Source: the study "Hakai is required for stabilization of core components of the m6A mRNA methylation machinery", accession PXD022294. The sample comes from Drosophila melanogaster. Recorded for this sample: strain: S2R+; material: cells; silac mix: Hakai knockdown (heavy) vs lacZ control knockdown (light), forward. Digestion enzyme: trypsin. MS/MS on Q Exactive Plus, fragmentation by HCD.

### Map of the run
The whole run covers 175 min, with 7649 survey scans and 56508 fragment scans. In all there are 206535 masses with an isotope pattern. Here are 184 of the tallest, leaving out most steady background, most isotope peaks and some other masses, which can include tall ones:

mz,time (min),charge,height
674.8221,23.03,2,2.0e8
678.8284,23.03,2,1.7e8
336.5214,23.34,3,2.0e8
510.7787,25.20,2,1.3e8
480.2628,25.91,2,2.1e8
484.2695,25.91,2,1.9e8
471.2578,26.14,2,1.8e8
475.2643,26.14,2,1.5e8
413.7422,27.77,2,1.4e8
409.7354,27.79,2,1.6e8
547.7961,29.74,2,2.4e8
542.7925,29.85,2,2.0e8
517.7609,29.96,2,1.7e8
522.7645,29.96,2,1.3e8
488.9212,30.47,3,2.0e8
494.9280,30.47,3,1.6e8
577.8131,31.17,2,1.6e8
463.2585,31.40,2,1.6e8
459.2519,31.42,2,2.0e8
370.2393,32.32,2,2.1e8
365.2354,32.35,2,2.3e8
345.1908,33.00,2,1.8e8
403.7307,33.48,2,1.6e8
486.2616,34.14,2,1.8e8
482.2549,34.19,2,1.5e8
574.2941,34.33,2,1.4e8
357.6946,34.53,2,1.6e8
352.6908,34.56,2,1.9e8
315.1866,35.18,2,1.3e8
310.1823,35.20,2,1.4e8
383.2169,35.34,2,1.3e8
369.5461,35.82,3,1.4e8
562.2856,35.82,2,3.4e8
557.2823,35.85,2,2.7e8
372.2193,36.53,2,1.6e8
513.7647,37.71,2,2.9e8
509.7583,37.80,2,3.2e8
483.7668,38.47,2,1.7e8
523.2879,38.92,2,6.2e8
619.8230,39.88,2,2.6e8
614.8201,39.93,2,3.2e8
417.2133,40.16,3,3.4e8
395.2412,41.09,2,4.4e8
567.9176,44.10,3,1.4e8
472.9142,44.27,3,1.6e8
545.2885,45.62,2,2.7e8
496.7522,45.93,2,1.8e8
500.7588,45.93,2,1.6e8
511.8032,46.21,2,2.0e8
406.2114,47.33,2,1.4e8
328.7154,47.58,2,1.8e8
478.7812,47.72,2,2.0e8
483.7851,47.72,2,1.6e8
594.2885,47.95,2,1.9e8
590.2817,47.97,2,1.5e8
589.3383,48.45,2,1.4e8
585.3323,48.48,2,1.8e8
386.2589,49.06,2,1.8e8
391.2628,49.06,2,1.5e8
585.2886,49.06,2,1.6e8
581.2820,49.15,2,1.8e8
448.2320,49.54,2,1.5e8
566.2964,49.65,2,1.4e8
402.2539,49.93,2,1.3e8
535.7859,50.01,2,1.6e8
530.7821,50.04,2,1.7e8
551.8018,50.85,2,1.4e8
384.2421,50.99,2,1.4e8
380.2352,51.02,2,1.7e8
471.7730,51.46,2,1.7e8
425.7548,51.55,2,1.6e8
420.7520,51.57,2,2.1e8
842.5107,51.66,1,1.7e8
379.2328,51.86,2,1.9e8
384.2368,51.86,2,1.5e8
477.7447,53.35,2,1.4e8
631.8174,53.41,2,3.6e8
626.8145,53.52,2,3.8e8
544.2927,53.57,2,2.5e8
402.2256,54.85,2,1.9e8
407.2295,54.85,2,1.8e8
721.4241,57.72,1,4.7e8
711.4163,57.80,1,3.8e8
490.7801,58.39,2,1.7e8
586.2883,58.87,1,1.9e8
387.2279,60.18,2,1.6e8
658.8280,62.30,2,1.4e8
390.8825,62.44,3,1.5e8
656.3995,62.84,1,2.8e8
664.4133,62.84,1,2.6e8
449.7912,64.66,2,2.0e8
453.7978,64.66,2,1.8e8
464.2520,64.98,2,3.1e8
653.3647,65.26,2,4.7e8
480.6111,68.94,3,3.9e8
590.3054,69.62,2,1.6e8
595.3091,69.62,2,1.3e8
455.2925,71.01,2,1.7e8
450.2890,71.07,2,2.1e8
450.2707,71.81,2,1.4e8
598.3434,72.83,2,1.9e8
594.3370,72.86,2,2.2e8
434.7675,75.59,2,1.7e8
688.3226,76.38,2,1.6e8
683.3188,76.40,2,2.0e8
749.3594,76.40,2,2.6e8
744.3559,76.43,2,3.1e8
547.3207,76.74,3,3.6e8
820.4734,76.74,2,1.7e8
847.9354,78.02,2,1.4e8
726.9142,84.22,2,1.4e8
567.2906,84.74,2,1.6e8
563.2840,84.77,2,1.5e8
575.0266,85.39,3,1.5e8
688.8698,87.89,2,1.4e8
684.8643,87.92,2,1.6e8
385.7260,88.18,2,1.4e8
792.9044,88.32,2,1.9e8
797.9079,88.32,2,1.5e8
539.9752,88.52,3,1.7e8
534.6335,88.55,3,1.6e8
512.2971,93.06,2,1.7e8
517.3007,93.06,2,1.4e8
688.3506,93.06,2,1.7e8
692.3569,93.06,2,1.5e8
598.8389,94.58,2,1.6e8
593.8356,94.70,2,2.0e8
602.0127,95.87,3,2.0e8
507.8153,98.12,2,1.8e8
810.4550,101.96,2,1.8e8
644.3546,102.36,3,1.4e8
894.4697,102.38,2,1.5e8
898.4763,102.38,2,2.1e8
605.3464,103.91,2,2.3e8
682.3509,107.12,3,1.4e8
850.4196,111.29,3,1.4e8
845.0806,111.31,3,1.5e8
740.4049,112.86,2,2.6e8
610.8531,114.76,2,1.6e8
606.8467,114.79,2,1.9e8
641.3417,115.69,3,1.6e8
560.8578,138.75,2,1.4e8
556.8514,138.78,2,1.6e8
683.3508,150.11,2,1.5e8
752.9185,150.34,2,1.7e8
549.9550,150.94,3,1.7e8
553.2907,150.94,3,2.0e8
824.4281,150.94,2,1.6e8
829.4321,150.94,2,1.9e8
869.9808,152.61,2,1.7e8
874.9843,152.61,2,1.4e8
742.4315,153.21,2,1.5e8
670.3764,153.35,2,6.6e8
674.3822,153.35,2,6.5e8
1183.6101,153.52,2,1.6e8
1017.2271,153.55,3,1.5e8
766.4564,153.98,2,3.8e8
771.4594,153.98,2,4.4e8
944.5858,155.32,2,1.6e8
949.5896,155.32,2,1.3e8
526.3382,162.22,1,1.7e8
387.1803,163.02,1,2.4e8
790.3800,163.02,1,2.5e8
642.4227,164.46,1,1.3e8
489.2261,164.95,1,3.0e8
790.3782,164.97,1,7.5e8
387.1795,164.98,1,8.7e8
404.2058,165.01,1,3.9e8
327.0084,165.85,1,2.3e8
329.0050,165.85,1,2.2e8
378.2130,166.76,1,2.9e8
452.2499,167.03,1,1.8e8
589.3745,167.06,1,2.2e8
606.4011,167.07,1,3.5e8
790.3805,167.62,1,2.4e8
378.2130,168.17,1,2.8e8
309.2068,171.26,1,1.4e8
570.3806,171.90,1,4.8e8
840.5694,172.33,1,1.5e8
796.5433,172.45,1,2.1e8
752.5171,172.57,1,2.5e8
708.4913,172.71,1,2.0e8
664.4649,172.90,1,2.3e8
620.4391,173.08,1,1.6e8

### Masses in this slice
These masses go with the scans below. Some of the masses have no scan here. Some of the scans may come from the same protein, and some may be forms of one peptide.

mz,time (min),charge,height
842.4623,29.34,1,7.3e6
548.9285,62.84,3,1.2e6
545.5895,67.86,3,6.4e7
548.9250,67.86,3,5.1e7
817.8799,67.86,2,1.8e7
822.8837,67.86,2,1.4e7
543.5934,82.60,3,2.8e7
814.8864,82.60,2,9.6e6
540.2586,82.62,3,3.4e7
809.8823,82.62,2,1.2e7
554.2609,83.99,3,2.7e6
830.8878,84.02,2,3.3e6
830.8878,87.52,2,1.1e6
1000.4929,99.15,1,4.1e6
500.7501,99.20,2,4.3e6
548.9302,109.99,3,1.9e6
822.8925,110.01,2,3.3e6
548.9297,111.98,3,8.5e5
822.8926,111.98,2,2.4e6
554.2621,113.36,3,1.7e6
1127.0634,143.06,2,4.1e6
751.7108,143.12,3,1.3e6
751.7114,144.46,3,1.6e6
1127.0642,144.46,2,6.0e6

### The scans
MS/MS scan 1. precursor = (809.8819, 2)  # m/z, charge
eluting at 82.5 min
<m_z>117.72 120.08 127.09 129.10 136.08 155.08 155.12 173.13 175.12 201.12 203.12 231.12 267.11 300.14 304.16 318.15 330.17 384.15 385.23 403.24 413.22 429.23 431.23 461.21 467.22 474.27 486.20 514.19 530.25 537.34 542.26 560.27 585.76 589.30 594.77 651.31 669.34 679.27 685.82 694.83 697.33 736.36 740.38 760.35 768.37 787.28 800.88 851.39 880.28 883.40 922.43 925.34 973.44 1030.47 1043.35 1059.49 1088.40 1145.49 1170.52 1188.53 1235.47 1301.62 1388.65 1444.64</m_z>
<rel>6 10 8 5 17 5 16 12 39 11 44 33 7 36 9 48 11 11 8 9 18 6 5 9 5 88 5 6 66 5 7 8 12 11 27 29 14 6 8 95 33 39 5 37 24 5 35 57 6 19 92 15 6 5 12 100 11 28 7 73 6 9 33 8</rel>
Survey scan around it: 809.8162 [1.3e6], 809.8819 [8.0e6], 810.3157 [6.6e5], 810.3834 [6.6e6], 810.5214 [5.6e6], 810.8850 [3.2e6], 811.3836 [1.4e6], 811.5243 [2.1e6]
Fragment ions:
  1059.49 y9
  694.83 y12 2+
  922.43 y8
  474.27 y4
  1188.53 y10
  530.25 y9 2+
  851.39 y7
  318.15 b3
  203.12 a2
  736.36 y6
  175.12 y1
  760.35 y13 2+
  300.14 b3-H2O
  800.88 precursor-H2O 2+
  1388.65 y12
  697.33 b6
  231.12 b2
  651.31 y11 2+
  1145.49 b10
  594.77 y10 2+
  768.37 b7
  883.40 b8
  413.22 b4-H2O
  669.34 a6
  585.76 y10-H2O 2+
  173.13 internal SI-CO
  589.30 y5
  201.12 internal SI
  330.17 internal SIE
  120.08 imm. F
  304.16 y2
  1301.62 y11
  461.21 internal MSIE
  403.24 a4
  1444.64 b13
  685.82 y12-H2O 2+
  560.27 b5
  267.11 internal EH
  1170.52 y10-H2O
  542.26 b5-H2O
  467.22 internal SIEH
  1030.47 b9
  740.38 a7
  431.23 b4
Sequences that fit:
1. VMSIEHADFDGIER [confident, 99%]
Source protein: T-complex protein 1 subunit beta (CCT2, Q9W392)

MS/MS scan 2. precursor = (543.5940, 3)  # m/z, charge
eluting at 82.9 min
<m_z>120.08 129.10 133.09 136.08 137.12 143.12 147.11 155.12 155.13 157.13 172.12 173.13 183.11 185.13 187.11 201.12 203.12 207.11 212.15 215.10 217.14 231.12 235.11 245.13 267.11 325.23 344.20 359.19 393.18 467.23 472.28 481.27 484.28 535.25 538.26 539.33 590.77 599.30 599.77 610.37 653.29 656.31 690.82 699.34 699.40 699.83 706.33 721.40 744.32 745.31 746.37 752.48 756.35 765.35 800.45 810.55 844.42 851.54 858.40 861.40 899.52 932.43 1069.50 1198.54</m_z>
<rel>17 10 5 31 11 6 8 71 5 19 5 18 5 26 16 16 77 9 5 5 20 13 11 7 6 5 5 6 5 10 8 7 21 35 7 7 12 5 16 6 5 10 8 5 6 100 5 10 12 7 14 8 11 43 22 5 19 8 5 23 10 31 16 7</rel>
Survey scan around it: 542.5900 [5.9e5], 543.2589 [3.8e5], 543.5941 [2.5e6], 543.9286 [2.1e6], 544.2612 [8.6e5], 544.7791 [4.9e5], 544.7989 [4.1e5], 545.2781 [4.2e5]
Relative to scan 1, this peptide measures about 10.01 Da heavier. The peaks in common include scan 1's b2. Moved by the same mass: scan 1's y1 to 185.13, y4 to 484.28, y5 to 599.30, y6 to 746.37, y7 to 861.40.
Fragment ions:
  699.83 y12 2+
  203.12 a2
  765.35 y13 2+
  535.25 y9 2+
  932.43 y8
  185.13 y1
  861.40 y7
  484.28 y4
  173.13 internal SI-CO
  120.08 imm. F
  599.77 y10 2+
  1069.50 y9
  201.12 internal SI
  746.37 y6
  231.12 b2
  590.77 y10-H2O 2+
  756.35 y13-H2O 2+
  467.23 internal SIEH
  656.31 y11 2+
  690.82 y12-H2O 2+
  1198.54 y10
  267.11 internal EH
  183.11 internal SI-H2O
  599.30 y5
Sequences that fit:
1. VMSIEHADFDGIER[Label:13C(6)15N(4)] [confident, 99%]
Source protein: T-complex protein 1 subunit beta (CCT2, Q9W392)

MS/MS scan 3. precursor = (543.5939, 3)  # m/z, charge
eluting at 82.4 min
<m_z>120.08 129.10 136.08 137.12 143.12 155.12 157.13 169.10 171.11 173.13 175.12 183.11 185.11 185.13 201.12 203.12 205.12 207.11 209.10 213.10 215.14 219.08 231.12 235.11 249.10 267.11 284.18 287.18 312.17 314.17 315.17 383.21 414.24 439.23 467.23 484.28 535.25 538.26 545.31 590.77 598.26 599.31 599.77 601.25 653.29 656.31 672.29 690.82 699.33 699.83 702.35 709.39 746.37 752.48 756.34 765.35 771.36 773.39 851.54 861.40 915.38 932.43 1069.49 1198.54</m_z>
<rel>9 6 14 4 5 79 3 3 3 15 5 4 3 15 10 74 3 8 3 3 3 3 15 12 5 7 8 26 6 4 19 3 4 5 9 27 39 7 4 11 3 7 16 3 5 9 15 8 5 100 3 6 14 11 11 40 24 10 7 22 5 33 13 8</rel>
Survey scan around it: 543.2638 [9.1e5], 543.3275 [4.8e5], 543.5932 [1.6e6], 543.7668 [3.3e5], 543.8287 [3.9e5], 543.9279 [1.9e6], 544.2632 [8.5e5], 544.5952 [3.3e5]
The same precursor as scan 2 and at about the same time. Shared peaks include scan 2's y8, y9, y9 2+, y10, y10 2+, y11 2+, y12 2+ and y13 2+.
Fragment ions:
  699.83 y12 2+
  203.12 a2
  765.35 y13 2+
  535.25 y9 2+
  932.43 y8
  484.28 y4
  861.40 y7
  599.77 y10 2+
  173.13 internal SI-CO
  185.13 y1
  231.12 b2
  746.37 y6
  1069.49 y9
  590.77 y10-H2O 2+
  756.34 y13-H2O 2+
  201.12 internal SI
  656.31 y11 2+
  467.23 internal SIEH
  120.08 imm. F
  690.82 y12-H2O 2+
  1198.54 y10
  267.11 internal EH
  599.31 y5
  143.12 internal GI-CO
  249.10 internal EH-H2O
  183.11 internal SI-H2O
  314.17 y2
  219.08 internal MS
  171.11 internal GI
  209.10 internal HA
Sequences that fit:
1. VMSIEHADFDGIER[Label:13C(6)15N(4)] [confident, 99%]
Source protein: T-complex protein 1 subunit beta (CCT2, Q9W392)

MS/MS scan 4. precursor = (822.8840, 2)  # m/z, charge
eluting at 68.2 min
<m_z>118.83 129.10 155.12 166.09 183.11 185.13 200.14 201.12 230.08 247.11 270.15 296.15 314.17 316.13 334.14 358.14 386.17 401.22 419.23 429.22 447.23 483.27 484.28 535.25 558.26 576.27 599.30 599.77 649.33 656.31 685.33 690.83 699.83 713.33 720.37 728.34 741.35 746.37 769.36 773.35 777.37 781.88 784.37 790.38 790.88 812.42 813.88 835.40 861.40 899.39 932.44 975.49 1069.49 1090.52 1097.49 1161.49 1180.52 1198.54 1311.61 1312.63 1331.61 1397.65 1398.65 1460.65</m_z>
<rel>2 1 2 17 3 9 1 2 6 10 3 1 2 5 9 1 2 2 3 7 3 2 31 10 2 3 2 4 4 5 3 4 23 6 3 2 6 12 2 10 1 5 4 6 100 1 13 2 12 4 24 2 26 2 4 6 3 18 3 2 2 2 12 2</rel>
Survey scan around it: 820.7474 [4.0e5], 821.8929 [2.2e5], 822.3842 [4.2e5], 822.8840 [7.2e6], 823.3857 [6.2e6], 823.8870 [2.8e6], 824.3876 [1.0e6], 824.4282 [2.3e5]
Against scan 2, this peptide measures about 15.99 Da heavier. Recurring here: scan 2's y7, y8, y9, y9 2+, y10, y10 2+, y11 2+ and y12 2+. Shifted by that mass, divided by the ion's charge: scan 2's b2 to 247.11, y13 2+ to 773.35.
Fragment ions:
  790.88 precursor-CH4SO 2+
  484.28 y4
  1069.49 y9
  932.44 y8
  699.83 y12 2+
  1198.54 y10
  813.88 precursor-H2O 2+
  1398.65 y12
  746.37 y6
  861.40 y7
  535.25 y9 2+
  773.35 y13 2+
  247.11 b2
  185.13 y1
  334.14 b3
  429.22 b4-H2O
  713.33 b6
  1161.49 b10
  741.35 y13-CH4SO 2+
  316.13 b3-H2O
  656.31 y11 2+
  649.33 b6-CH4SO
  690.83 y12-H2O 2+
  899.39 b8
  784.37 b7
  1097.49 b10-CH4SO
  599.77 y10 2+
  447.23 b4
  576.27 b5
  685.33 a6
  720.37 b7-CH4SO
  183.11 b2-CH4SO
  270.15 b3-CH4SO
  1180.52 y10-H2O
  419.23 a4
  599.30 y5
  1460.65 b13
  314.17 y2
  835.40 b8-CH4SO
  558.26 b5-H2O
  201.12 internal SI
Sequences that fit:
1. VM[Oxidation]SIEHADFDGIER[Label:13C(6)15N(4)] [confident, 99%]
Source protein: T-complex protein 1 subunit beta (CCT2, Q9W392)

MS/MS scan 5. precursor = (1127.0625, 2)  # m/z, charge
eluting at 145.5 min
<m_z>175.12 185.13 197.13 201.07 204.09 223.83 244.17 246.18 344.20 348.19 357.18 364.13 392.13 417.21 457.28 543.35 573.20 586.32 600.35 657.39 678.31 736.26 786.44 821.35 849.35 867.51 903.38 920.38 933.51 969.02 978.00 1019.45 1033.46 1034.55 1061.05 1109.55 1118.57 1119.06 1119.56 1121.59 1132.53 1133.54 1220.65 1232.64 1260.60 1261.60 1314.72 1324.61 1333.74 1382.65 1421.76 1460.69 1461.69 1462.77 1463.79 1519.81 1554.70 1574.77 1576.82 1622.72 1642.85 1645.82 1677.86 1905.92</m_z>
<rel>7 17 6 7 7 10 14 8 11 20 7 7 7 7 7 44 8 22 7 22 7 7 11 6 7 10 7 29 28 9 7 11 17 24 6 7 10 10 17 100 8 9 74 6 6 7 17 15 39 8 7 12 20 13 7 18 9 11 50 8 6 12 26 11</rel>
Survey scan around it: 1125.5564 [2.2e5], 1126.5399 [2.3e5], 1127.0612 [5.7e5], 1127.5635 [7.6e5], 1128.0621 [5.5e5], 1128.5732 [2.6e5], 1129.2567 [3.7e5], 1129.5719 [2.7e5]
Fragment ions:
  1121.59 y10
  1220.65 y11
  1576.82 y15
  543.35 y5
  1333.74 y12
  920.38 b8
  933.51 y8
  1677.86 y16
  1034.55 y9
  657.39 y6
  348.19 b3
  1519.81 y14
  185.13 b2
  1033.46 b9
  1462.77 y13
  1905.92 y17
  786.44 y7
  1133.54 b10 iso1
  246.18 y2
  1132.53 b10
  364.13 internal YC[Nethylmaleimide]-CO
  357.18 internal GGEI
  392.13 internal YC[Nethylmaleimide]
Sequences that fit:
1. LAYC[Nethylmaleimide]TGGEIVSTFENPSLVK [confident, 99%]
Source protein: T-complex protein 1 subunit beta (CCT2, Q9W392)

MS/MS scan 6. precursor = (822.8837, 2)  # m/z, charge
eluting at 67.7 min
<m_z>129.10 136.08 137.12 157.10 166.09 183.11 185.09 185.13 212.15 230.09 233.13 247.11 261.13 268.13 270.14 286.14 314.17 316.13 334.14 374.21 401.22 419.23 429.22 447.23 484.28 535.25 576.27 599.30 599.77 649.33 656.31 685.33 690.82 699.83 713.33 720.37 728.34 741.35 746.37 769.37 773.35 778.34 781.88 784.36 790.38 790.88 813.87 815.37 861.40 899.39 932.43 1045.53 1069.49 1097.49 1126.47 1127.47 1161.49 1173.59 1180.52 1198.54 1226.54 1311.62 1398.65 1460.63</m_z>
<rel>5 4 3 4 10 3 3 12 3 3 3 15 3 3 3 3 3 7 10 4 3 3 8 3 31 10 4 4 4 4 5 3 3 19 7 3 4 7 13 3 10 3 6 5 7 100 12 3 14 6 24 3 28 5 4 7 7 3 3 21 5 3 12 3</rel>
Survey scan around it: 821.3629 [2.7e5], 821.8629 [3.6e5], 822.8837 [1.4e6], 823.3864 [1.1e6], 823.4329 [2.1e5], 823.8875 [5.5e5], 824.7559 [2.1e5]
Same precursor as scan 4 and at about the same time. The peaks in common include that scan's y9, y9 2+, y10, y10 2+, y11 2+, y12, y12 2+ and y13 2+.
Fragment ions:
  790.88 precursor-CH4SO 2+
  484.28 y4
  1069.49 y9
  932.43 y8
  1198.54 y10
  699.83 y12 2+
  247.11 b2
  861.40 y7
  746.37 y6
  813.87 precursor-H2O 2+
  1398.65 y12
  185.13 y1
  334.14 b3
  535.25 y9 2+
  773.35 y13 2+
  429.22 b4-H2O
  1161.49 b10
  741.35 y13-CH4SO 2+
  713.33 b6
  316.13 b3-H2O
  899.39 b8
  656.31 y11 2+
  784.36 b7
  1097.49 b10-CH4SO
  649.33 b6-CH4SO
  599.30 y5
  576.27 b5
  599.77 y10 2+
  685.33 a6
  419.23 a4
  1311.62 y11
  183.11 b2-CH4SO
  720.37 b7-CH4SO
  1460.63 b13
  314.17 y2
  286.14 internal DGI
  270.14 b3-CH4SO
  447.23 b4
  690.82 y12-H2O 2+
  1180.52 y10-H2O
Sequences that fit:
1. VM[Oxidation]SIEHADFDGIER[Label:13C(6)15N(4)] [confident, 99%]
Source protein: T-complex protein 1 subunit beta (CCT2, Q9W392)

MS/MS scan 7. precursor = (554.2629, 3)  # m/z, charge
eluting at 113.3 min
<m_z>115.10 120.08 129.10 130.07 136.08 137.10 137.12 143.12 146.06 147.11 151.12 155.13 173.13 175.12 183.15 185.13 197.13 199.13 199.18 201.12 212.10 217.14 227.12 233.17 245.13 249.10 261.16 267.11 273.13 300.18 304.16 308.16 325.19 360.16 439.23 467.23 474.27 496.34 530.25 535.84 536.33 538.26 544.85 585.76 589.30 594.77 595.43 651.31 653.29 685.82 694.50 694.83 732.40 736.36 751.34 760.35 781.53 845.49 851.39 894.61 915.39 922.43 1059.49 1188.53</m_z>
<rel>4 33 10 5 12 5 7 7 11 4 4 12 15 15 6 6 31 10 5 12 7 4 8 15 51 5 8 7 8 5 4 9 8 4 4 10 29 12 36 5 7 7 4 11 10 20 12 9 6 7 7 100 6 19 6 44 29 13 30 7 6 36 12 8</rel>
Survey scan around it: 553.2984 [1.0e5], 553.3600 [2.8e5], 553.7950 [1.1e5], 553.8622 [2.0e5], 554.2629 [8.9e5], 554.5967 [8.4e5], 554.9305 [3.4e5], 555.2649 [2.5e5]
Relative to scan 1, the neutral mass is about 42.02 Da heavier. The peaks in common include scan 1's y8, y9, y9 2+, y10, y10 2+, y11 2+, y12 2+ and y13 2+. Shifted by that mass: that scan's b2 to 273.13, b3 to 360.16.
Fragment ions:
  694.83 y12 2+
  245.13 a2
  760.35 y13 2+
  922.43 y8
  530.25 y9 2+
  120.08 imm. F
  851.39 y7
  474.27 y4
  594.77 y10 2+
  736.36 y6
  175.12 y1
  173.13 internal SI-CO
  1059.49 y9
  201.12 internal SI
  585.76 y10-H2O 2+
  589.30 y5
  467.23 internal SIEH
  651.31 y11 2+
  1188.53 y10
  273.13 b2
  267.11 internal EH
  685.82 y12-H2O 2+
  751.34 y13-H2O 2+
  249.10 internal EH-H2O
  360.16 b3
  304.16 y2
Sequences that fit:
1. [Acetyl]-VMSIEHADFDGIER [likely, 80%]
Source protein: T-complex protein 1 subunit beta (CCT2, Q9W392), if the peptide is right

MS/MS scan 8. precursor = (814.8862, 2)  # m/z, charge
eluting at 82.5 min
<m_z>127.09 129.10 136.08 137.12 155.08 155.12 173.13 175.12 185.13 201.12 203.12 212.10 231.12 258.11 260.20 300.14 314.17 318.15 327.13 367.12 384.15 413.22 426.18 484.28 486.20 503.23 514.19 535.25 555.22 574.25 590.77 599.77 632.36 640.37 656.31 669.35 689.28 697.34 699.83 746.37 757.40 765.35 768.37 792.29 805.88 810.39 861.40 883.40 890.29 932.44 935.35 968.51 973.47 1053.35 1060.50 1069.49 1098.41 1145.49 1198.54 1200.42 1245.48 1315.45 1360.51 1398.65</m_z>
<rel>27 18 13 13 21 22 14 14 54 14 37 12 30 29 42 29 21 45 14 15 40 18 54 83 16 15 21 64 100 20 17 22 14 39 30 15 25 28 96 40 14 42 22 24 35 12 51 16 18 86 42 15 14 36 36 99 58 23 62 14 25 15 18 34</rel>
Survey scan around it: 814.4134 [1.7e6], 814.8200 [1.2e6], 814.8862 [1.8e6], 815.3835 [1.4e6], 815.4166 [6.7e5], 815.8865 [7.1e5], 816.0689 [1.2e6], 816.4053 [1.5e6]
Same neutral mass as scan 3, in a different charge state and at about the same time. Shared peaks include that scan's y8, y9, y9 2+, y10, y10 2+, y11 2+, y12 2+ and y13 2+.
Fragment ions:
  1069.49 y9
  699.83 y12 2+
  932.44 y8
  484.28 y4
  535.25 y9 2+
  1198.54 y10
  185.13 y1
  861.40 y7
  318.15 b3
  765.35 y13 2+
  746.37 y6
  203.12 a2
  805.88 precursor-H2O 2+
  1398.65 y12
  656.31 y11 2+
  231.12 b2
  300.14 b3-H2O
  697.34 b6
  1145.49 b10
  599.77 y10 2+
  768.37 b7
  314.17 y2
  413.22 b4-H2O
  590.77 y10-H2O 2+
  883.40 b8
  201.12 internal SI
  173.13 internal SI-CO
Sequences that fit:
1. VMSIEHADFDGIER[Label:13C(6)15N(4)] [confident, 99%]
Source protein: T-complex protein 1 subunit beta (CCT2, Q9W392)

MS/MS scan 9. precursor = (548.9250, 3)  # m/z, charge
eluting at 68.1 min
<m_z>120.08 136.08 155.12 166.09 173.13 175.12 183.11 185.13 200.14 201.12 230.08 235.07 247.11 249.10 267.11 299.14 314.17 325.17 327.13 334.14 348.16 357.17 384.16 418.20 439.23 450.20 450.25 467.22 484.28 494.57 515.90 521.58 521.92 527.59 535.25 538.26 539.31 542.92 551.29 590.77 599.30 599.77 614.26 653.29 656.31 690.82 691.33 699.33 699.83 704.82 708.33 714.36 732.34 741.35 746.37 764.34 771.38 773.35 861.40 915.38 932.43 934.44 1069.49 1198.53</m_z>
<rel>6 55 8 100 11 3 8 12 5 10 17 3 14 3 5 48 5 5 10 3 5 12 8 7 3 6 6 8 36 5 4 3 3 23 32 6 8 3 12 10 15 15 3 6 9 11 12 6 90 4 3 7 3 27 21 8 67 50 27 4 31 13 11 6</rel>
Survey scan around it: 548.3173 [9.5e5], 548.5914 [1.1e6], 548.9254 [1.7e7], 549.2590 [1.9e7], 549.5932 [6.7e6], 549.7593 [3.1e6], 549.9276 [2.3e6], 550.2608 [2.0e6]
Same neutral mass as scan 4, in a different charge state and at about the same time. Shared peaks include that scan's y8, y9, y9 2+, y10, y10 2+, y11 2+, y12 2+ and y13 2+.
Fragment ions:
  699.83 y12 2+
  773.35 y13 2+
  484.28 y4
  535.25 y9 2+
  932.43 y8
  741.35 y13-CH4SO 2+
  861.40 y7
  527.59 precursor-CH4SO 3+
  746.37 y6
  599.30 y5
  599.77 y10 2+
  247.11 b2
  691.33 y12-H2O 2+ iso1
  185.13 y1
  357.17 b6 2+
  1069.49 y9
  690.82 y12-H2O 2+
  173.13 internal SI-CO
  590.77 y10-H2O 2+
  201.12 internal SI
  656.31 y11 2+
  183.11 b2-CH4SO
  764.34 y13-H2O 2+
  467.22 internal SIEH
  120.08 imm. F
  1198.53 y10
  450.20 b8 2+
  267.11 internal EH
  348.16 b6-H2O 2+
  314.17 y2
  515.90 y13 3+
  542.92 precursor-H2O 3+
  249.10 internal EH-H2O
  334.14 b3
  235.07 internal M[Oxidation]S
Sequences that fit:
1. VM[Oxidation]SIEHADFDGIER[Label:13C(6)15N(4)] [confident, 99%]
Source protein: T-complex protein 1 subunit beta (CCT2, Q9W392)

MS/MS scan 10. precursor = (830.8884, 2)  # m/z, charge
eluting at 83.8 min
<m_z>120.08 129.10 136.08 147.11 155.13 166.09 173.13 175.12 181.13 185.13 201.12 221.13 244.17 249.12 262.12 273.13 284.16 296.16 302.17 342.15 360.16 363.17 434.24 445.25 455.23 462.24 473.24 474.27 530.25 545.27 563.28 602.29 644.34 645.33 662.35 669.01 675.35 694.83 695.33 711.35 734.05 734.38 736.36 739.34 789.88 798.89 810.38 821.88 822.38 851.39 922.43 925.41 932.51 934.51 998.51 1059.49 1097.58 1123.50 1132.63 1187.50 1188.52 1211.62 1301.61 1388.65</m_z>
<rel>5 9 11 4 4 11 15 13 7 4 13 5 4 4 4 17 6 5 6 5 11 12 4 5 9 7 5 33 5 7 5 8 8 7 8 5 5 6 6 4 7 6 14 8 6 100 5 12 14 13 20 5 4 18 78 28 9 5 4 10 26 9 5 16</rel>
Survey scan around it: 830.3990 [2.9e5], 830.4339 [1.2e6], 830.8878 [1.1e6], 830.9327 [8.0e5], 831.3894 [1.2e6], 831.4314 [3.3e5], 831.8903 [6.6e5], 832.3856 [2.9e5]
Relative to scan 1, this peptide measures about 42.01 Da heavier. The peaks in common include scan 1's y7, y8, y9, y9 2+, y10, y11, y12 and y12 2+. Moved by the same mass: that scan's b2 to 273.13, b3 to 360.16, b4 to 473.24, b5 to 602.29, b6 to 739.34.
Fragment ions:
  798.89 precursor-CH4SO 2+
  474.27 y4
  1059.49 y9
  1188.52 y10
  922.43 y8
  273.13 b2
  1388.65 y12
  736.36 y6
  822.38 precursor-H2O 2+ iso1
  851.39 y7
  175.12 y1
  821.88 precursor-H2O 2+
  360.16 b3
  1187.50 b10
  455.23 b4-H2O
  739.34 b6
  602.29 b5
  695.33 y12 2+ iso1
  694.83 y12 2+
  473.24 b4
  530.25 y9 2+
  120.08 imm. F
  810.38 b7
  445.25 a4
  925.41 b8
  1301.61 y11
  1123.50 b10-CH4SO
  342.15 b3-H2O
  675.35 b6-CH4SO
  296.16 b3-CH4SO
  711.35 a6
Sequences that fit:
1. [Delta:H(2)C(2)]-VM[Oxidation]SIEHADFDGIER [likely, 75%]
Source protein: T-complex protein 1 subunit beta (CCT2, Q9W392), if the peptide is right

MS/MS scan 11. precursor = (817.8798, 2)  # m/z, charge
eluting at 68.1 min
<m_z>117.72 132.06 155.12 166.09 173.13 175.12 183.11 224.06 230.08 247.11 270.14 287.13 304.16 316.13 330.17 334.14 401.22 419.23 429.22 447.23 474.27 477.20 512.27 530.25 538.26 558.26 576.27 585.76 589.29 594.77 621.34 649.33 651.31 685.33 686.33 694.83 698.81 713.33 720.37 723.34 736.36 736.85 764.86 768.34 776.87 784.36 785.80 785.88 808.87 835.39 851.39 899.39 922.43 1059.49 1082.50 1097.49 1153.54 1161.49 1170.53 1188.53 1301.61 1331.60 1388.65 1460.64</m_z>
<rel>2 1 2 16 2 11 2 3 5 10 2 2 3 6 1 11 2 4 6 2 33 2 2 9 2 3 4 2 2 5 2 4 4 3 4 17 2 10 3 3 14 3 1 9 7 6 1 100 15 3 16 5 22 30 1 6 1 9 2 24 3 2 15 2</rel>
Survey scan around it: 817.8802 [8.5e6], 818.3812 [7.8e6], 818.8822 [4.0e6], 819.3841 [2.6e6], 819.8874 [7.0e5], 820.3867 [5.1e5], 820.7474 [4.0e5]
Compared with scan 6, this peptide measures about 10.01 Da lighter. The peaks in common include that scan's b3, b4, b5, b6, b7, b8, b10 and b13. Shifted by that mass: scan 6's y1 to 175.12, y2 to 304.16, y4 to 474.27, y5 to 589.29, y6 to 736.36.
Fragment ions:
  785.88 precursor-CH4SO 2+
  474.27 y4
  1059.49 y9
  1188.53 y10
  922.43 y8
  694.83 y12 2+
  851.39 y7
  808.87 precursor-H2O 2+
  1388.65 y12
  736.36 y6
  334.14 b3
  175.12 y1
  247.11 b2
  713.33 b6
  530.25 y9 2+
  768.34 y13 2+
  1161.49 b10
  784.36 b7
  316.13 b3-H2O
  429.22 b4-H2O
  1097.49 b10-CH4SO
  899.39 b8
  594.77 y10 2+
  651.31 y11 2+
  649.33 b6-CH4SO
  576.27 b5
  419.23 a4
  1301.61 y11
  685.33 a6
  720.37 b7-CH4SO
  304.16 y2
  835.39 b8-CH4SO
  558.26 b5-H2O
  512.27 b5-CH4SO
  589.29 y5
  1460.64 b13
  477.20 internal M[Oxidation]SIE
  287.13 y2-NH3
  270.14 b3-CH4SO
  183.11 b2-CH4SO
  447.23 b4
  1170.53 y10-H2O
  585.76 y10-H2O 2+
  1331.60 b12
  330.17 internal SIE
Sequences that fit:
1. VM[Oxidation]SIEHADFDGIER [confident, 99%]
Source protein: T-complex protein 1 subunit beta (CCT2, Q9W392)

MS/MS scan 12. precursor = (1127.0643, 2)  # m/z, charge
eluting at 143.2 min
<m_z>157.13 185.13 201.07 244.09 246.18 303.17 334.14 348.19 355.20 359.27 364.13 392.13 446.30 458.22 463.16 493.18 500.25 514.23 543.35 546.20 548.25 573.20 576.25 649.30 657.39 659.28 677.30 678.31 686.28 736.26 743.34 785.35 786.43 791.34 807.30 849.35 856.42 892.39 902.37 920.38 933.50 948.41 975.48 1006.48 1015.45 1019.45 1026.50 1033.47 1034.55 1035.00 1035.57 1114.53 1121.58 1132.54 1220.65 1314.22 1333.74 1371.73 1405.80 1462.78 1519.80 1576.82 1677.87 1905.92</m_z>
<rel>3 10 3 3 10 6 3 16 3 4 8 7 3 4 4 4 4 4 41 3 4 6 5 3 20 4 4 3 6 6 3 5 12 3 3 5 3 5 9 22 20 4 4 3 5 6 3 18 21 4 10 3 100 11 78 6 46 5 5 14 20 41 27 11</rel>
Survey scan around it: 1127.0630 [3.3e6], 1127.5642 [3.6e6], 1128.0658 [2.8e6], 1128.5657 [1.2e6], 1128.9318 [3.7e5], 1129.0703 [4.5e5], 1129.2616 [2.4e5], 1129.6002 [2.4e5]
Same precursor as scan 5, but 2 min earlier. Recurring here: that scan's y10, y11, y12, y13, y14, y15, y16 and y17.
Fragment ions:
  1121.58 y10
  1220.65 y11
  1333.74 y12
  543.35 y5
  1576.82 y15
  1677.87 y16
  920.38 b8
  1034.55 y9
  1519.80 y14
  933.50 y8
  657.39 y6
  1033.47 b9
  348.19 b3
  1462.78 y13
  786.43 y7
  1132.54 b10
  1905.92 y17
  185.13 b2
  246.18 y2
  902.37 b8-H2O
  364.13 internal YC[Nethylmaleimide]-CO
  392.13 internal YC[Nethylmaleimide]
  576.25 b4
  892.39 a8
  1015.45 b9-H2O
  548.25 a4
  659.28 b5-H2O
  677.30 b5
  463.16 internal AYC[Nethylmaleimide]
  359.27 y3
  1035.00 y18 2+
  493.18 internal YC[Nethylmaleimide]T
  157.13 a2
  649.30 a5
  1114.53 b10-H2O
  244.09 internal EN
  791.34 b7
  446.30 y4
Sequences that fit:
1. LAYC[Nethylmaleimide]TGGEIVSTFENPSLVK [confident, 99%]
Source protein: T-complex protein 1 subunit beta (CCT2, Q9W392)

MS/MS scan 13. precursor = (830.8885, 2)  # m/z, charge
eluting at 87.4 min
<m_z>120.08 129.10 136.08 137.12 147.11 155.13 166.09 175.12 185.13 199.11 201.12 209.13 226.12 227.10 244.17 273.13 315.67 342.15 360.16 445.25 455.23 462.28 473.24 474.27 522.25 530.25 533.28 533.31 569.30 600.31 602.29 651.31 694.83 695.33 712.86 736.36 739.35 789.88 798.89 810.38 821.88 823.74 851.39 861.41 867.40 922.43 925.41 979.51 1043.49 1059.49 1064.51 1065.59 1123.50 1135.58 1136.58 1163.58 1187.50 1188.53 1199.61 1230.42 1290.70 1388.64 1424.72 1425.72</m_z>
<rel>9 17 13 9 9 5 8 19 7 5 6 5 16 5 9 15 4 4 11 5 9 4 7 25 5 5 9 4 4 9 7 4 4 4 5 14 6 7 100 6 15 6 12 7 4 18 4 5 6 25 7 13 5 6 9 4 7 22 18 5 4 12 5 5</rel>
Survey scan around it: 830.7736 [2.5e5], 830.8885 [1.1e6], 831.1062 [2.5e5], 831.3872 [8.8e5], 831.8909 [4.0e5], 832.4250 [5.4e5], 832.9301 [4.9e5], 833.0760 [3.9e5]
Against scan 11, this peptide measures about 26.02 Da heavier. Recurring here: that scan's y7, y8, y9, y9 2+, y10, y11 2+, y12 and y12 2+. Moved by the same mass: that scan's b2 to 273.13, b3 to 360.16, b4 to 473.24, b5 to 602.29, b6 to 739.35.
Fragment ions:
  798.89 precursor-CH4SO 2+
  1059.49 y9
  474.27 y4
  1188.53 y10
  175.12 y1
  922.43 y8
  273.13 b2
  821.88 precursor-H2O 2+
  736.36 y6
  851.39 y7
  1388.64 y12
  360.16 b3
  120.08 imm. F
  455.23 b4-H2O
  1187.50 b10
  861.41 b8-CH4SO
  602.29 b5
  473.24 b4
  739.35 b6
  201.12 internal SI
  810.38 b7
  1123.50 b10-CH4SO
  209.13 b2-CH4SO
  445.25 a4
  530.25 y9 2+
  695.33 y12 2+ iso1
  342.15 b3-H2O
  651.31 y11 2+
  694.83 y12 2+
  925.41 b8
Sequences that fit:
1. [Delta:H(2)C(2)]-VM[Oxidation]SIEHADFDGIER [likely, 80%]
Source protein: T-complex protein 1 subunit beta (CCT2, Q9W392), if the peptide is right

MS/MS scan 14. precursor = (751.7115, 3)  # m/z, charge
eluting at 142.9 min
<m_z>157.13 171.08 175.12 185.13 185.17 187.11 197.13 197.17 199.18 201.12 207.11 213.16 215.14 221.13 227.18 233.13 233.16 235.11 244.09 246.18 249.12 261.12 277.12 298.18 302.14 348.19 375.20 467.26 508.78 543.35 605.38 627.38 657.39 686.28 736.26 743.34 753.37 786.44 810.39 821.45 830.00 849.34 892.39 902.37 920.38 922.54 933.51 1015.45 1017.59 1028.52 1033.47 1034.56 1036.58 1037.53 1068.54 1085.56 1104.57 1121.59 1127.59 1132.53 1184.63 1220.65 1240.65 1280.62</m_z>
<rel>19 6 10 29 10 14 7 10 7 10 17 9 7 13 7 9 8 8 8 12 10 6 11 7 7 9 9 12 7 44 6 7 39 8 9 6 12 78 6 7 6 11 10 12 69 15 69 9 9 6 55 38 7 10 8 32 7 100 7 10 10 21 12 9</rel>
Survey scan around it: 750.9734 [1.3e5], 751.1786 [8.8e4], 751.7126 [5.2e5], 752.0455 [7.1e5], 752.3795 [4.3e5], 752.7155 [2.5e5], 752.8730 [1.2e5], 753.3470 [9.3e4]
The same neutral mass as scan 12, in a different charge state and at about the same time. Shared peaks include scan 12's y2, y5, y6, y7, y8, y9, y10 and y11.
Fragment ions:
  1121.59 y10
  786.44 y7
  920.38 b8
  933.51 y8
  1033.47 b9
  543.35 y5
  657.39 y6
  1034.56 y9
  185.13 b2
  1220.65 y11
  157.13 a2
  207.11 internal AY-CO
  187.11 internal VS
  221.13 internal TF-CO
  467.26 y8 2+
  902.37 b8-H2O
  246.18 y2
  277.12 internal FE
  1132.53 b10
  892.39 a8
  185.17 internal IV-CO
  201.12 internal SL
  249.12 internal TF
  1015.45 b9-H2O
  213.16 internal IV
  348.19 b3
  244.09 internal EN
  235.11 internal AY
  298.18 internal PSL
  215.14 y4-NH3 2+
  508.78 y9-H2O 2+
Sequences that fit:
1. LAYC[Nethylmaleimide]TGGEIVSTFENPSLVK [confident, 99%]
Source protein: T-complex protein 1 subunit beta (CCT2, Q9W392)

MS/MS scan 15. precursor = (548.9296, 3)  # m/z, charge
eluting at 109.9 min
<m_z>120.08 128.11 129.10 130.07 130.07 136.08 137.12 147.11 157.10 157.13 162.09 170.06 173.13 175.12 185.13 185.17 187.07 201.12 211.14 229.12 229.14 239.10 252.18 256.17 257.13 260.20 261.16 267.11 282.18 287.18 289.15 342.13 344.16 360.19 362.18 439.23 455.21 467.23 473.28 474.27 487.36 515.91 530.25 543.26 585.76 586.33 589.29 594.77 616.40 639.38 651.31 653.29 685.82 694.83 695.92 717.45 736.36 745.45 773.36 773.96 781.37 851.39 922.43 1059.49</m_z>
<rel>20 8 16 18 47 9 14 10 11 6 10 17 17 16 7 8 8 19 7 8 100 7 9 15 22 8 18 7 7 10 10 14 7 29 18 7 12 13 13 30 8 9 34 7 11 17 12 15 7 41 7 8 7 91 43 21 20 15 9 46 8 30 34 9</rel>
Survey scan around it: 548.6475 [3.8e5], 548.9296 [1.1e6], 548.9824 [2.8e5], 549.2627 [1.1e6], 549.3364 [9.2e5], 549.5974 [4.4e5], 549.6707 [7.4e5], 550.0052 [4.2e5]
Fragment ions:
  229.14 a2
  694.83 y12 2+
  530.25 y9 2+
  922.43 y8
  474.27 y4
  851.39 y7
  257.13 b2
  736.36 y6
  120.08 imm. F
  201.12 internal SI
  362.18 b6 2+
  173.13 internal SI-CO
  175.12 y1
  594.77 y10 2+
  467.23 internal SIEH
  589.29 y5
  455.21 b8 2+
  585.76 y10-H2O 2+
  1059.49 y9
  187.07 internal AD
  685.82 y12-H2O 2+
  344.16 b3
  543.26 precursor-NH3 3+
  267.11 internal EH
  651.31 y11 2+
Sequences that fit:
1. [Delta:H(2)C(2)]-VMSIEHADFDGIER [possible, 45%]
Source protein: T-complex protein 1 subunit beta (CCT2, Q9W392), if the peptide is right

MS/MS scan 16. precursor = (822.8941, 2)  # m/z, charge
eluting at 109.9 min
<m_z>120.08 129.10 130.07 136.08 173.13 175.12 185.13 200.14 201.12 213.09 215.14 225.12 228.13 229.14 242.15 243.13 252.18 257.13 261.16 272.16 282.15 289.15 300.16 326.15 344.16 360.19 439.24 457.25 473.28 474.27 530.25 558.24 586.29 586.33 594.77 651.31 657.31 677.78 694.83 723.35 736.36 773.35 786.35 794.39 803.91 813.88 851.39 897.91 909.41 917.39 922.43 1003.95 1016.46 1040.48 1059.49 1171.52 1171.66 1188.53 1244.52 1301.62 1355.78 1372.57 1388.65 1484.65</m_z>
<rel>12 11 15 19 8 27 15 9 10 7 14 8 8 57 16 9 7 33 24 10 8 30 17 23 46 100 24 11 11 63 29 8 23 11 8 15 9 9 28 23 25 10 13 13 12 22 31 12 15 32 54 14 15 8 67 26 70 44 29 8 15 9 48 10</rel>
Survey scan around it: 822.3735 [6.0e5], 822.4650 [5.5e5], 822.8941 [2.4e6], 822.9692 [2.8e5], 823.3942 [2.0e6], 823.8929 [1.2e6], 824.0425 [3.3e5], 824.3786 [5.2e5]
Fragment ions:
  1059.49 y9
  474.27 y4
  229.14 a2
  922.43 y8
  1388.65 y12
  344.16 b3
  1188.53 y10
  257.13 b2
  851.39 y7
  530.25 y9 2+
  694.83 y12 2+
  175.12 y1
  1171.52 b10
  736.36 y6
  439.24 b4-H2O
  326.15 b3-H2O
  586.29 b5
  723.35 b6
  813.88 precursor-H2O 2+
  300.16 internal GIE
  651.31 y11 2+
  909.41 b8
  215.14 internal IE-CO
  794.39 b7
  120.08 imm. F
  457.25 b4
  201.12 internal SI
  243.13 internal IE
  225.12 internal IE-H2O
  594.77 y10 2+
  1301.62 y11
  173.13 internal SI-CO
  282.15 internal GIE-H2O
Sequences that fit:
1. [Delta:H(2)C(2)]-VMSIEHADFDGIER [possible, 45%]
Source protein: T-complex protein 1 subunit beta (CCT2, Q9W392), if the peptide is right

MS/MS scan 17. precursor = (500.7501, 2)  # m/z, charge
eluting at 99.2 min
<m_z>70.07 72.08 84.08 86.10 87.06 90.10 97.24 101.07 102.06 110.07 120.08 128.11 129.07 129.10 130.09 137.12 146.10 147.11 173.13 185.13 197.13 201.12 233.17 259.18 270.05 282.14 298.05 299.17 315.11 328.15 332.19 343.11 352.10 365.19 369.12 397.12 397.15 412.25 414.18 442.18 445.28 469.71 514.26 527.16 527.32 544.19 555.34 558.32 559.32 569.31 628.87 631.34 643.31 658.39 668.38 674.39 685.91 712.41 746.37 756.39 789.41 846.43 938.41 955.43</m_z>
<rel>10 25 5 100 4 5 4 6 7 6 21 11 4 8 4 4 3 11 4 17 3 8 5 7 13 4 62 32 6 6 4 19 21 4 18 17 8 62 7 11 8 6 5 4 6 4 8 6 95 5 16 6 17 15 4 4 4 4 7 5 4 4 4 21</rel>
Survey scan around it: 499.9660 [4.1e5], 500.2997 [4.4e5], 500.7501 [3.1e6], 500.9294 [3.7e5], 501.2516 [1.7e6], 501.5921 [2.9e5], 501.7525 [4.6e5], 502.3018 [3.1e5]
Fragment ions:
  86.10 imm. L/I
  559.32 y4
  412.25 y3
  299.17 y2
  72.08 imm. V
  120.08 imm. F
  343.11 b2
  185.13 y1
  658.39 y5
  442.18 b3
  414.18 a3
  315.11 a2
  87.06 imm. N
  282.14 y2-NH3
Sequences that fit:
1. C[Nethylmaleimide]NVFINR[Label:13C(6)15N(4)] [confident, 99%]
Source protein: T-complex protein 1 subunit beta (CCT2, Q9W392)

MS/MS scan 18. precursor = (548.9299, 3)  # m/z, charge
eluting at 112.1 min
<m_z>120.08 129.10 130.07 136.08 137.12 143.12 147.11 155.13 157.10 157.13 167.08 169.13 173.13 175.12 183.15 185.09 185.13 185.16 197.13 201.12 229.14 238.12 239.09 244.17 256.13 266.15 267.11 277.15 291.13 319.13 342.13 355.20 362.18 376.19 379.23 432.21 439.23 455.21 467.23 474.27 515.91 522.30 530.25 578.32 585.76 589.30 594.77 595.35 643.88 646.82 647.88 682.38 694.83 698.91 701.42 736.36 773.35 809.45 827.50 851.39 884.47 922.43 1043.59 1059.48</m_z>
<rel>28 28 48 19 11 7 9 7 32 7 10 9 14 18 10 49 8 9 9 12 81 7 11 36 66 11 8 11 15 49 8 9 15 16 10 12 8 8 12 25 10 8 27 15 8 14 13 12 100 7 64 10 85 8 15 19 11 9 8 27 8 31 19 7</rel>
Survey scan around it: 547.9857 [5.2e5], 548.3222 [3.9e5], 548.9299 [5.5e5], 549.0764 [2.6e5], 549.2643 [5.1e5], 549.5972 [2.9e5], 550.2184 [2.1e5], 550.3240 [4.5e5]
Against scan 1, the neutral mass is about 26.02 Da heavier. Shared peaks include scan 1's y5, y6, y7, y8, y9, y9 2+, y10 2+ and y12 2+.
Fragment ions:
  694.83 y12 2+
  229.14 a2
  922.43 y8
  120.08 imm. F
  851.39 y7
  530.25 y9 2+
  474.27 y4
  736.36 y6
  175.12 y1
  362.18 b6 2+
  589.30 y5
  594.77 y10 2+
  467.23 internal SIEH
  455.21 b8 2+
  585.76 y10-H2O 2+
  439.23 b4-H2O
  1059.48 y9
Sequences that fit:
1. [Delta:H(2)C(2)]-VMSIEHADFDGIER [likely, 75%]
Source protein: T-complex protein 1 subunit beta (CCT2, Q9W392), if the peptide is right

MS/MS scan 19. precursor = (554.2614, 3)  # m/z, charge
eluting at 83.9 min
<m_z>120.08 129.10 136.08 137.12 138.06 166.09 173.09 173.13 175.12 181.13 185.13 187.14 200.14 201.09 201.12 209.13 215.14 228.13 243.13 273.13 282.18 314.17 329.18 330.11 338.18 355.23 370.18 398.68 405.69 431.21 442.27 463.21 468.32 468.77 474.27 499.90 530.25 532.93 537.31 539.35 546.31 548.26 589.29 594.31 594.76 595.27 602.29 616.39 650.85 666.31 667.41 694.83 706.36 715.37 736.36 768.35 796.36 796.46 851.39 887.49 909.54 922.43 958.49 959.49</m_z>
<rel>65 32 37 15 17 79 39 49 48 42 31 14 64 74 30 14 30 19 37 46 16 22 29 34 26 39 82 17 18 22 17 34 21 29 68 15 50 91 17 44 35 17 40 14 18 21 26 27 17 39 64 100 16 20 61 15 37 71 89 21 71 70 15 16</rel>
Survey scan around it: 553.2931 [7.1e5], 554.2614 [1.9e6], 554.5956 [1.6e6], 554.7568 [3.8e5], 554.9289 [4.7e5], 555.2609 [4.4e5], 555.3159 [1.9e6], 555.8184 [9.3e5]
Relative to scan 11, this peptide measures about 26.02 Da heavier. The peaks in common include that scan's y5, y6, y7, y8, y9 2+, y10 2+, y12 2+ and y13 2+. Moved by the same mass: scan 11's b2 to 273.13, b5 to 602.29.
Fragment ions:
  694.83 y12 2+
  532.93 precursor-CH4SO 3+
  851.39 y7
  370.18 b6 2+
  922.43 y8
  474.27 y4
  120.08 imm. F
  736.36 y6
  530.25 y9 2+
  175.12 y1
  273.13 b2
  589.29 y5
  463.21 b8 2+
  602.29 b5
  595.27 y10 2+ iso1
  405.69 b7 2+
  594.76 y10 2+
  548.26 precursor-H2O 3+
  768.35 y13 2+
  209.13 y3 2+
Sequences that fit:
1. [Delta:H(2)C(2)]-VM[Oxidation]SIEHADFDGIER [likely, 80%]
Source protein: T-complex protein 1 subunit beta (CCT2, Q9W392), if the peptide is right

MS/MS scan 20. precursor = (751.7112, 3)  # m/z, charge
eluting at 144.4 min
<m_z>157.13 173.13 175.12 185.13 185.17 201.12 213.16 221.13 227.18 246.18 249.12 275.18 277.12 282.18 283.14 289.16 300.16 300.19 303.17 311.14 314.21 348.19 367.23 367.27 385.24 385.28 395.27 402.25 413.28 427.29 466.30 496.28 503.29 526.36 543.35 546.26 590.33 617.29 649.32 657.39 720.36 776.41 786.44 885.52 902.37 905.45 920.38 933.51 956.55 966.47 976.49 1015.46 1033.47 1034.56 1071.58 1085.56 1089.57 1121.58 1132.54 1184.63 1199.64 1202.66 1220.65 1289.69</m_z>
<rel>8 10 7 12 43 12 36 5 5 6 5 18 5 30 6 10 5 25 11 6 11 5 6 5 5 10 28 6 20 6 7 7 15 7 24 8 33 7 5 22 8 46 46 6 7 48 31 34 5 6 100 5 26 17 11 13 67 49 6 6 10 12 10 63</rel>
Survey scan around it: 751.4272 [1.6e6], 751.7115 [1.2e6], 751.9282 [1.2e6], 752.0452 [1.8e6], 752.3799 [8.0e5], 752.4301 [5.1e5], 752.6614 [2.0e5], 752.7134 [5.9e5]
The same precursor as scan 14. Shared peaks include scan 14's y2, y5, y6, y7, y8, y9, y10 and y11.
Fragment ions:
  1121.58 y10
  786.44 y7
  933.51 y8
  920.38 b8
  282.18 internal IVS-H2O
  1033.47 b9
  300.19 internal IVS
  543.35 y5
  657.39 y6
  1034.56 y9
  185.13 b2
  1220.65 y11
  157.13 a2
  902.37 b8-H2O
  246.18 y2
  1132.54 b10
  1015.46 b9-H2O
  348.19 b3
  300.16 internal GEI
Sequences that fit:
1. LAYC[Nethylmaleimide]TGGEIVSTFENPSLVK [confident, 99%]
Source protein: T-complex protein 1 subunit beta (CCT2, Q9W392)

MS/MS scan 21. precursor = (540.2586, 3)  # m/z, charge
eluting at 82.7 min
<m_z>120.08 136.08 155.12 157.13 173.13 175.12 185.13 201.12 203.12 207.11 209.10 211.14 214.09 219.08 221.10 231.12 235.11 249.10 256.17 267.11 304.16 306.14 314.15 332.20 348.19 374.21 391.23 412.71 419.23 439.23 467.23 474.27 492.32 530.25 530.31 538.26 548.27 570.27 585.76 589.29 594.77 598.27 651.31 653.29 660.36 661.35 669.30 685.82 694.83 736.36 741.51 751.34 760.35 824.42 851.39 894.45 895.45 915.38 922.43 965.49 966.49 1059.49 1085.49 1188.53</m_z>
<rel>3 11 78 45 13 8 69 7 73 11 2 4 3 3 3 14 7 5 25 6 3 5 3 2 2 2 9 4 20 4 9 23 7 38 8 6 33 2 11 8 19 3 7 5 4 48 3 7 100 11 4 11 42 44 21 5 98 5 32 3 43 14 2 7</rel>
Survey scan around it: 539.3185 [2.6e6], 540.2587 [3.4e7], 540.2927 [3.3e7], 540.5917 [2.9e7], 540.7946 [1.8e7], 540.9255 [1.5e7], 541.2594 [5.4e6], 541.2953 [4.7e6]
The same neutral mass as scan 1, at another charge and at about the same time. The peaks in common include that scan's y8, y9, y9 2+, y10, y10 2+, y11 2+, y12 2+ and y13 2+.
Fragment ions:
  694.83 y12 2+
  203.12 a2
  760.35 y13 2+
  530.25 y9 2+
  922.43 y8
  474.27 y4
  851.39 y7
  594.77 y10 2+
  231.12 b2
  1059.49 y9
  173.13 internal SI-CO
  585.76 y10-H2O 2+
  751.34 y13-H2O 2+
  736.36 y6
  467.23 internal SIEH
  175.12 y1
  589.29 y5
  201.12 internal SI
  685.82 y12-H2O 2+
  651.31 y11 2+
  1188.53 y10
  267.11 internal EH
  249.10 internal EH-H2O
  304.16 y2
  219.08 internal MS
  120.08 imm. F
  209.10 internal HA
Sequences that fit:
1. VMSIEHADFDGIER [confident, 99%]
Source protein: T-complex protein 1 subunit beta (CCT2, Q9W392)

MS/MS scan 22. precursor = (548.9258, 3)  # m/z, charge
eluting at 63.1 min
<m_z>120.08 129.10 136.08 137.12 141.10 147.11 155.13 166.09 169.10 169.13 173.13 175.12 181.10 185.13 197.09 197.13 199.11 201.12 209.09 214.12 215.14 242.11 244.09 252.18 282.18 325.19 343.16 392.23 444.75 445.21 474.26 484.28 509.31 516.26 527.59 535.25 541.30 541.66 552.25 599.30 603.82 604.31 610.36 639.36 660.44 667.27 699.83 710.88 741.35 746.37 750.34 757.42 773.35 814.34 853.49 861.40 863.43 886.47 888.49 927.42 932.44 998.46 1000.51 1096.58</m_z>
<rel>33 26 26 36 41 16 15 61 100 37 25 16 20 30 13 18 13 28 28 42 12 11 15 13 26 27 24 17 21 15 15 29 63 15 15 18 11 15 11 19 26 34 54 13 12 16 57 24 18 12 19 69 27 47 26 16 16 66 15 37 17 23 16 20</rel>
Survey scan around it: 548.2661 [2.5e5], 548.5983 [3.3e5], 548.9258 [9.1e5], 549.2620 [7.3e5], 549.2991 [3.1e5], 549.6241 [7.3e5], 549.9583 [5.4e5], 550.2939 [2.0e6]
The same neutral mass as scan 4, at another charge, but 5 min earlier. Recurring here: that scan's y4, y5, y6, y7, y8, y9 2+, y12 2+ and y13 2+.
Fragment ions:
  699.83 y12 2+
  120.08 imm. F
  185.13 y1
  484.28 y4
  773.35 y13 2+
  599.30 y5
  741.35 y13-CH4SO 2+
  535.25 y9 2+
  932.44 y8
  861.40 y7
  527.59 precursor-CH4SO 3+
  746.37 y6
Sequences that fit:
1. VM[Oxidation]SIEHADFDGIER[Label:13C(6)15N(4)] [confident, 99%]
Source protein: T-complex protein 1 subunit beta (CCT2, Q9W392)

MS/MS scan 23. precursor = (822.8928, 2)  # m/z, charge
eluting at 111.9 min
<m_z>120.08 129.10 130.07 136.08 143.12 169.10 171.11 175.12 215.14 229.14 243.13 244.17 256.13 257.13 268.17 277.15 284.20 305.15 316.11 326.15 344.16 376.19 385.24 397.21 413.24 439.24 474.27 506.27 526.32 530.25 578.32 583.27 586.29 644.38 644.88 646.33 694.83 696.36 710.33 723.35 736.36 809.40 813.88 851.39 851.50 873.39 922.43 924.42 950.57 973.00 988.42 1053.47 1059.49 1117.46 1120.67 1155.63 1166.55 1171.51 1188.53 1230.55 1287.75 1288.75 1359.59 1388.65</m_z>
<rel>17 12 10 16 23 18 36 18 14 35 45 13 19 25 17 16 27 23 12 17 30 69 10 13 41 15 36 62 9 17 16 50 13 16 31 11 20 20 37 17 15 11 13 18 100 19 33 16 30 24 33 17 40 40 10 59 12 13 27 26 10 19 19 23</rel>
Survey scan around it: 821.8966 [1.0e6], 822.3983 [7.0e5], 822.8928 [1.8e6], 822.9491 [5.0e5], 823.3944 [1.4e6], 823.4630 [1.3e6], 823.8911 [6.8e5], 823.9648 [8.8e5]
Compared with scan 21, this peptide measures about 26.02 Da heavier. Recurring here: scan 21's y4, y6, y7, y8, y9, y9 2+, y10 and y12 2+. Shifted by that mass: that scan's b2 to 257.13.
Fragment ions:
  1059.49 y9
  474.27 y4
  229.14 a2
  922.43 y8
  344.16 b3
  1188.53 y10
  257.13 b2
  1388.65 y12
  694.83 y12 2+
  175.12 y1
  851.39 y7
  120.08 imm. F
  530.25 y9 2+
  326.15 b3-H2O
  723.35 b6
  439.24 b4-H2O
  736.36 y6
  1171.51 b10
  586.29 b5
  813.88 precursor-H2O 2+
Sequences that fit:
1. [Delta:H(2)C(2)]-VMSIEHADFDGIER [likely, 75%]
Source protein: T-complex protein 1 subunit beta (CCT2, Q9W392), if the peptide is right

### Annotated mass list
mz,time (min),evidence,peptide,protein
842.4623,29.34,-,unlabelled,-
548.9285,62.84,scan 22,VM[Oxidation]SIEHADFDGIER[Label:13C(6)15N(4)],CCT2
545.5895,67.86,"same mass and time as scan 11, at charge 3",VM[Oxidation]SIEHADFDGIER,CCT2
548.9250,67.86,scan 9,VM[Oxidation]SIEHADFDGIER[Label:13C(6)15N(4)],CCT2
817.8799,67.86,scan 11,VM[Oxidation]SIEHADFDGIER,CCT2
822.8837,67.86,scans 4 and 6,VM[Oxidation]SIEHADFDGIER[Label:13C(6)15N(4)],CCT2
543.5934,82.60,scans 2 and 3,VMSIEHADFDGIER[Label:13C(6)15N(4)],CCT2
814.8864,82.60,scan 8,VMSIEHADFDGIER[Label:13C(6)15N(4)],CCT2
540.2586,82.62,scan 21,VMSIEHADFDGIER,CCT2
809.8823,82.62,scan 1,VMSIEHADFDGIER,CCT2
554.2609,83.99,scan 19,[Delta:H(2)C(2)]-VM[Oxidation]SIEHADFDGIER (uncertain),"CCT2, if the peptide is right"
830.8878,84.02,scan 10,[Delta:H(2)C(2)]-VM[Oxidation]SIEHADFDGIER (uncertain),"CCT2, if the peptide is right"
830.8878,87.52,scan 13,[Delta:H(2)C(2)]-VM[Oxidation]SIEHADFDGIER (uncertain),"CCT2, if the peptide is right"
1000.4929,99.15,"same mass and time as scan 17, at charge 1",C[Nethylmaleimide]NVFINR[Label:13C(6)15N(4)],CCT2
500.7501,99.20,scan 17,C[Nethylmaleimide]NVFINR[Label:13C(6)15N(4)],CCT2
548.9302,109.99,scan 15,[Delta:H(2)C(2)]-VMSIEHADFDGIER (only a guess),"CCT2, if the peptide is right"
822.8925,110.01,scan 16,[Delta:H(2)C(2)]-VMSIEHADFDGIER (only a guess),"CCT2, if the peptide is right"
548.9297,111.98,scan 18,[Delta:H(2)C(2)]-VMSIEHADFDGIER (uncertain),"CCT2, if the peptide is right"
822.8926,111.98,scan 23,[Delta:H(2)C(2)]-VMSIEHADFDGIER (uncertain),"CCT2, if the peptide is right"
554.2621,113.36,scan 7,[Acetyl]-VMSIEHADFDGIER (uncertain),"CCT2, if the peptide is right"
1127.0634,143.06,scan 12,LAYC[Nethylmaleimide]TGGEIVSTFENPSLVK,CCT2
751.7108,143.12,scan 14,LAYC[Nethylmaleimide]TGGEIVSTFENPSLVK,CCT2
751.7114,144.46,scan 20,LAYC[Nethylmaleimide]TGGEIVSTFENPSLVK,CCT2
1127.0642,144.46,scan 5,LAYC[Nethylmaleimide]TGGEIVSTFENPSLVK,CCT2

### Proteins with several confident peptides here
- Scans 1, 2, 3, 4, 5, 6, 8, 9, 11, 12, 14, 17, 20, 21 and 22: 3 peptides of T-complex protein 1 subunit beta (CCT2, Q9W392). These scans cover residues 287-293 and 309-342 of its 535 residues. Scans 7, 10, 13, 15, 16, 18, 19 and 23 may belong here too.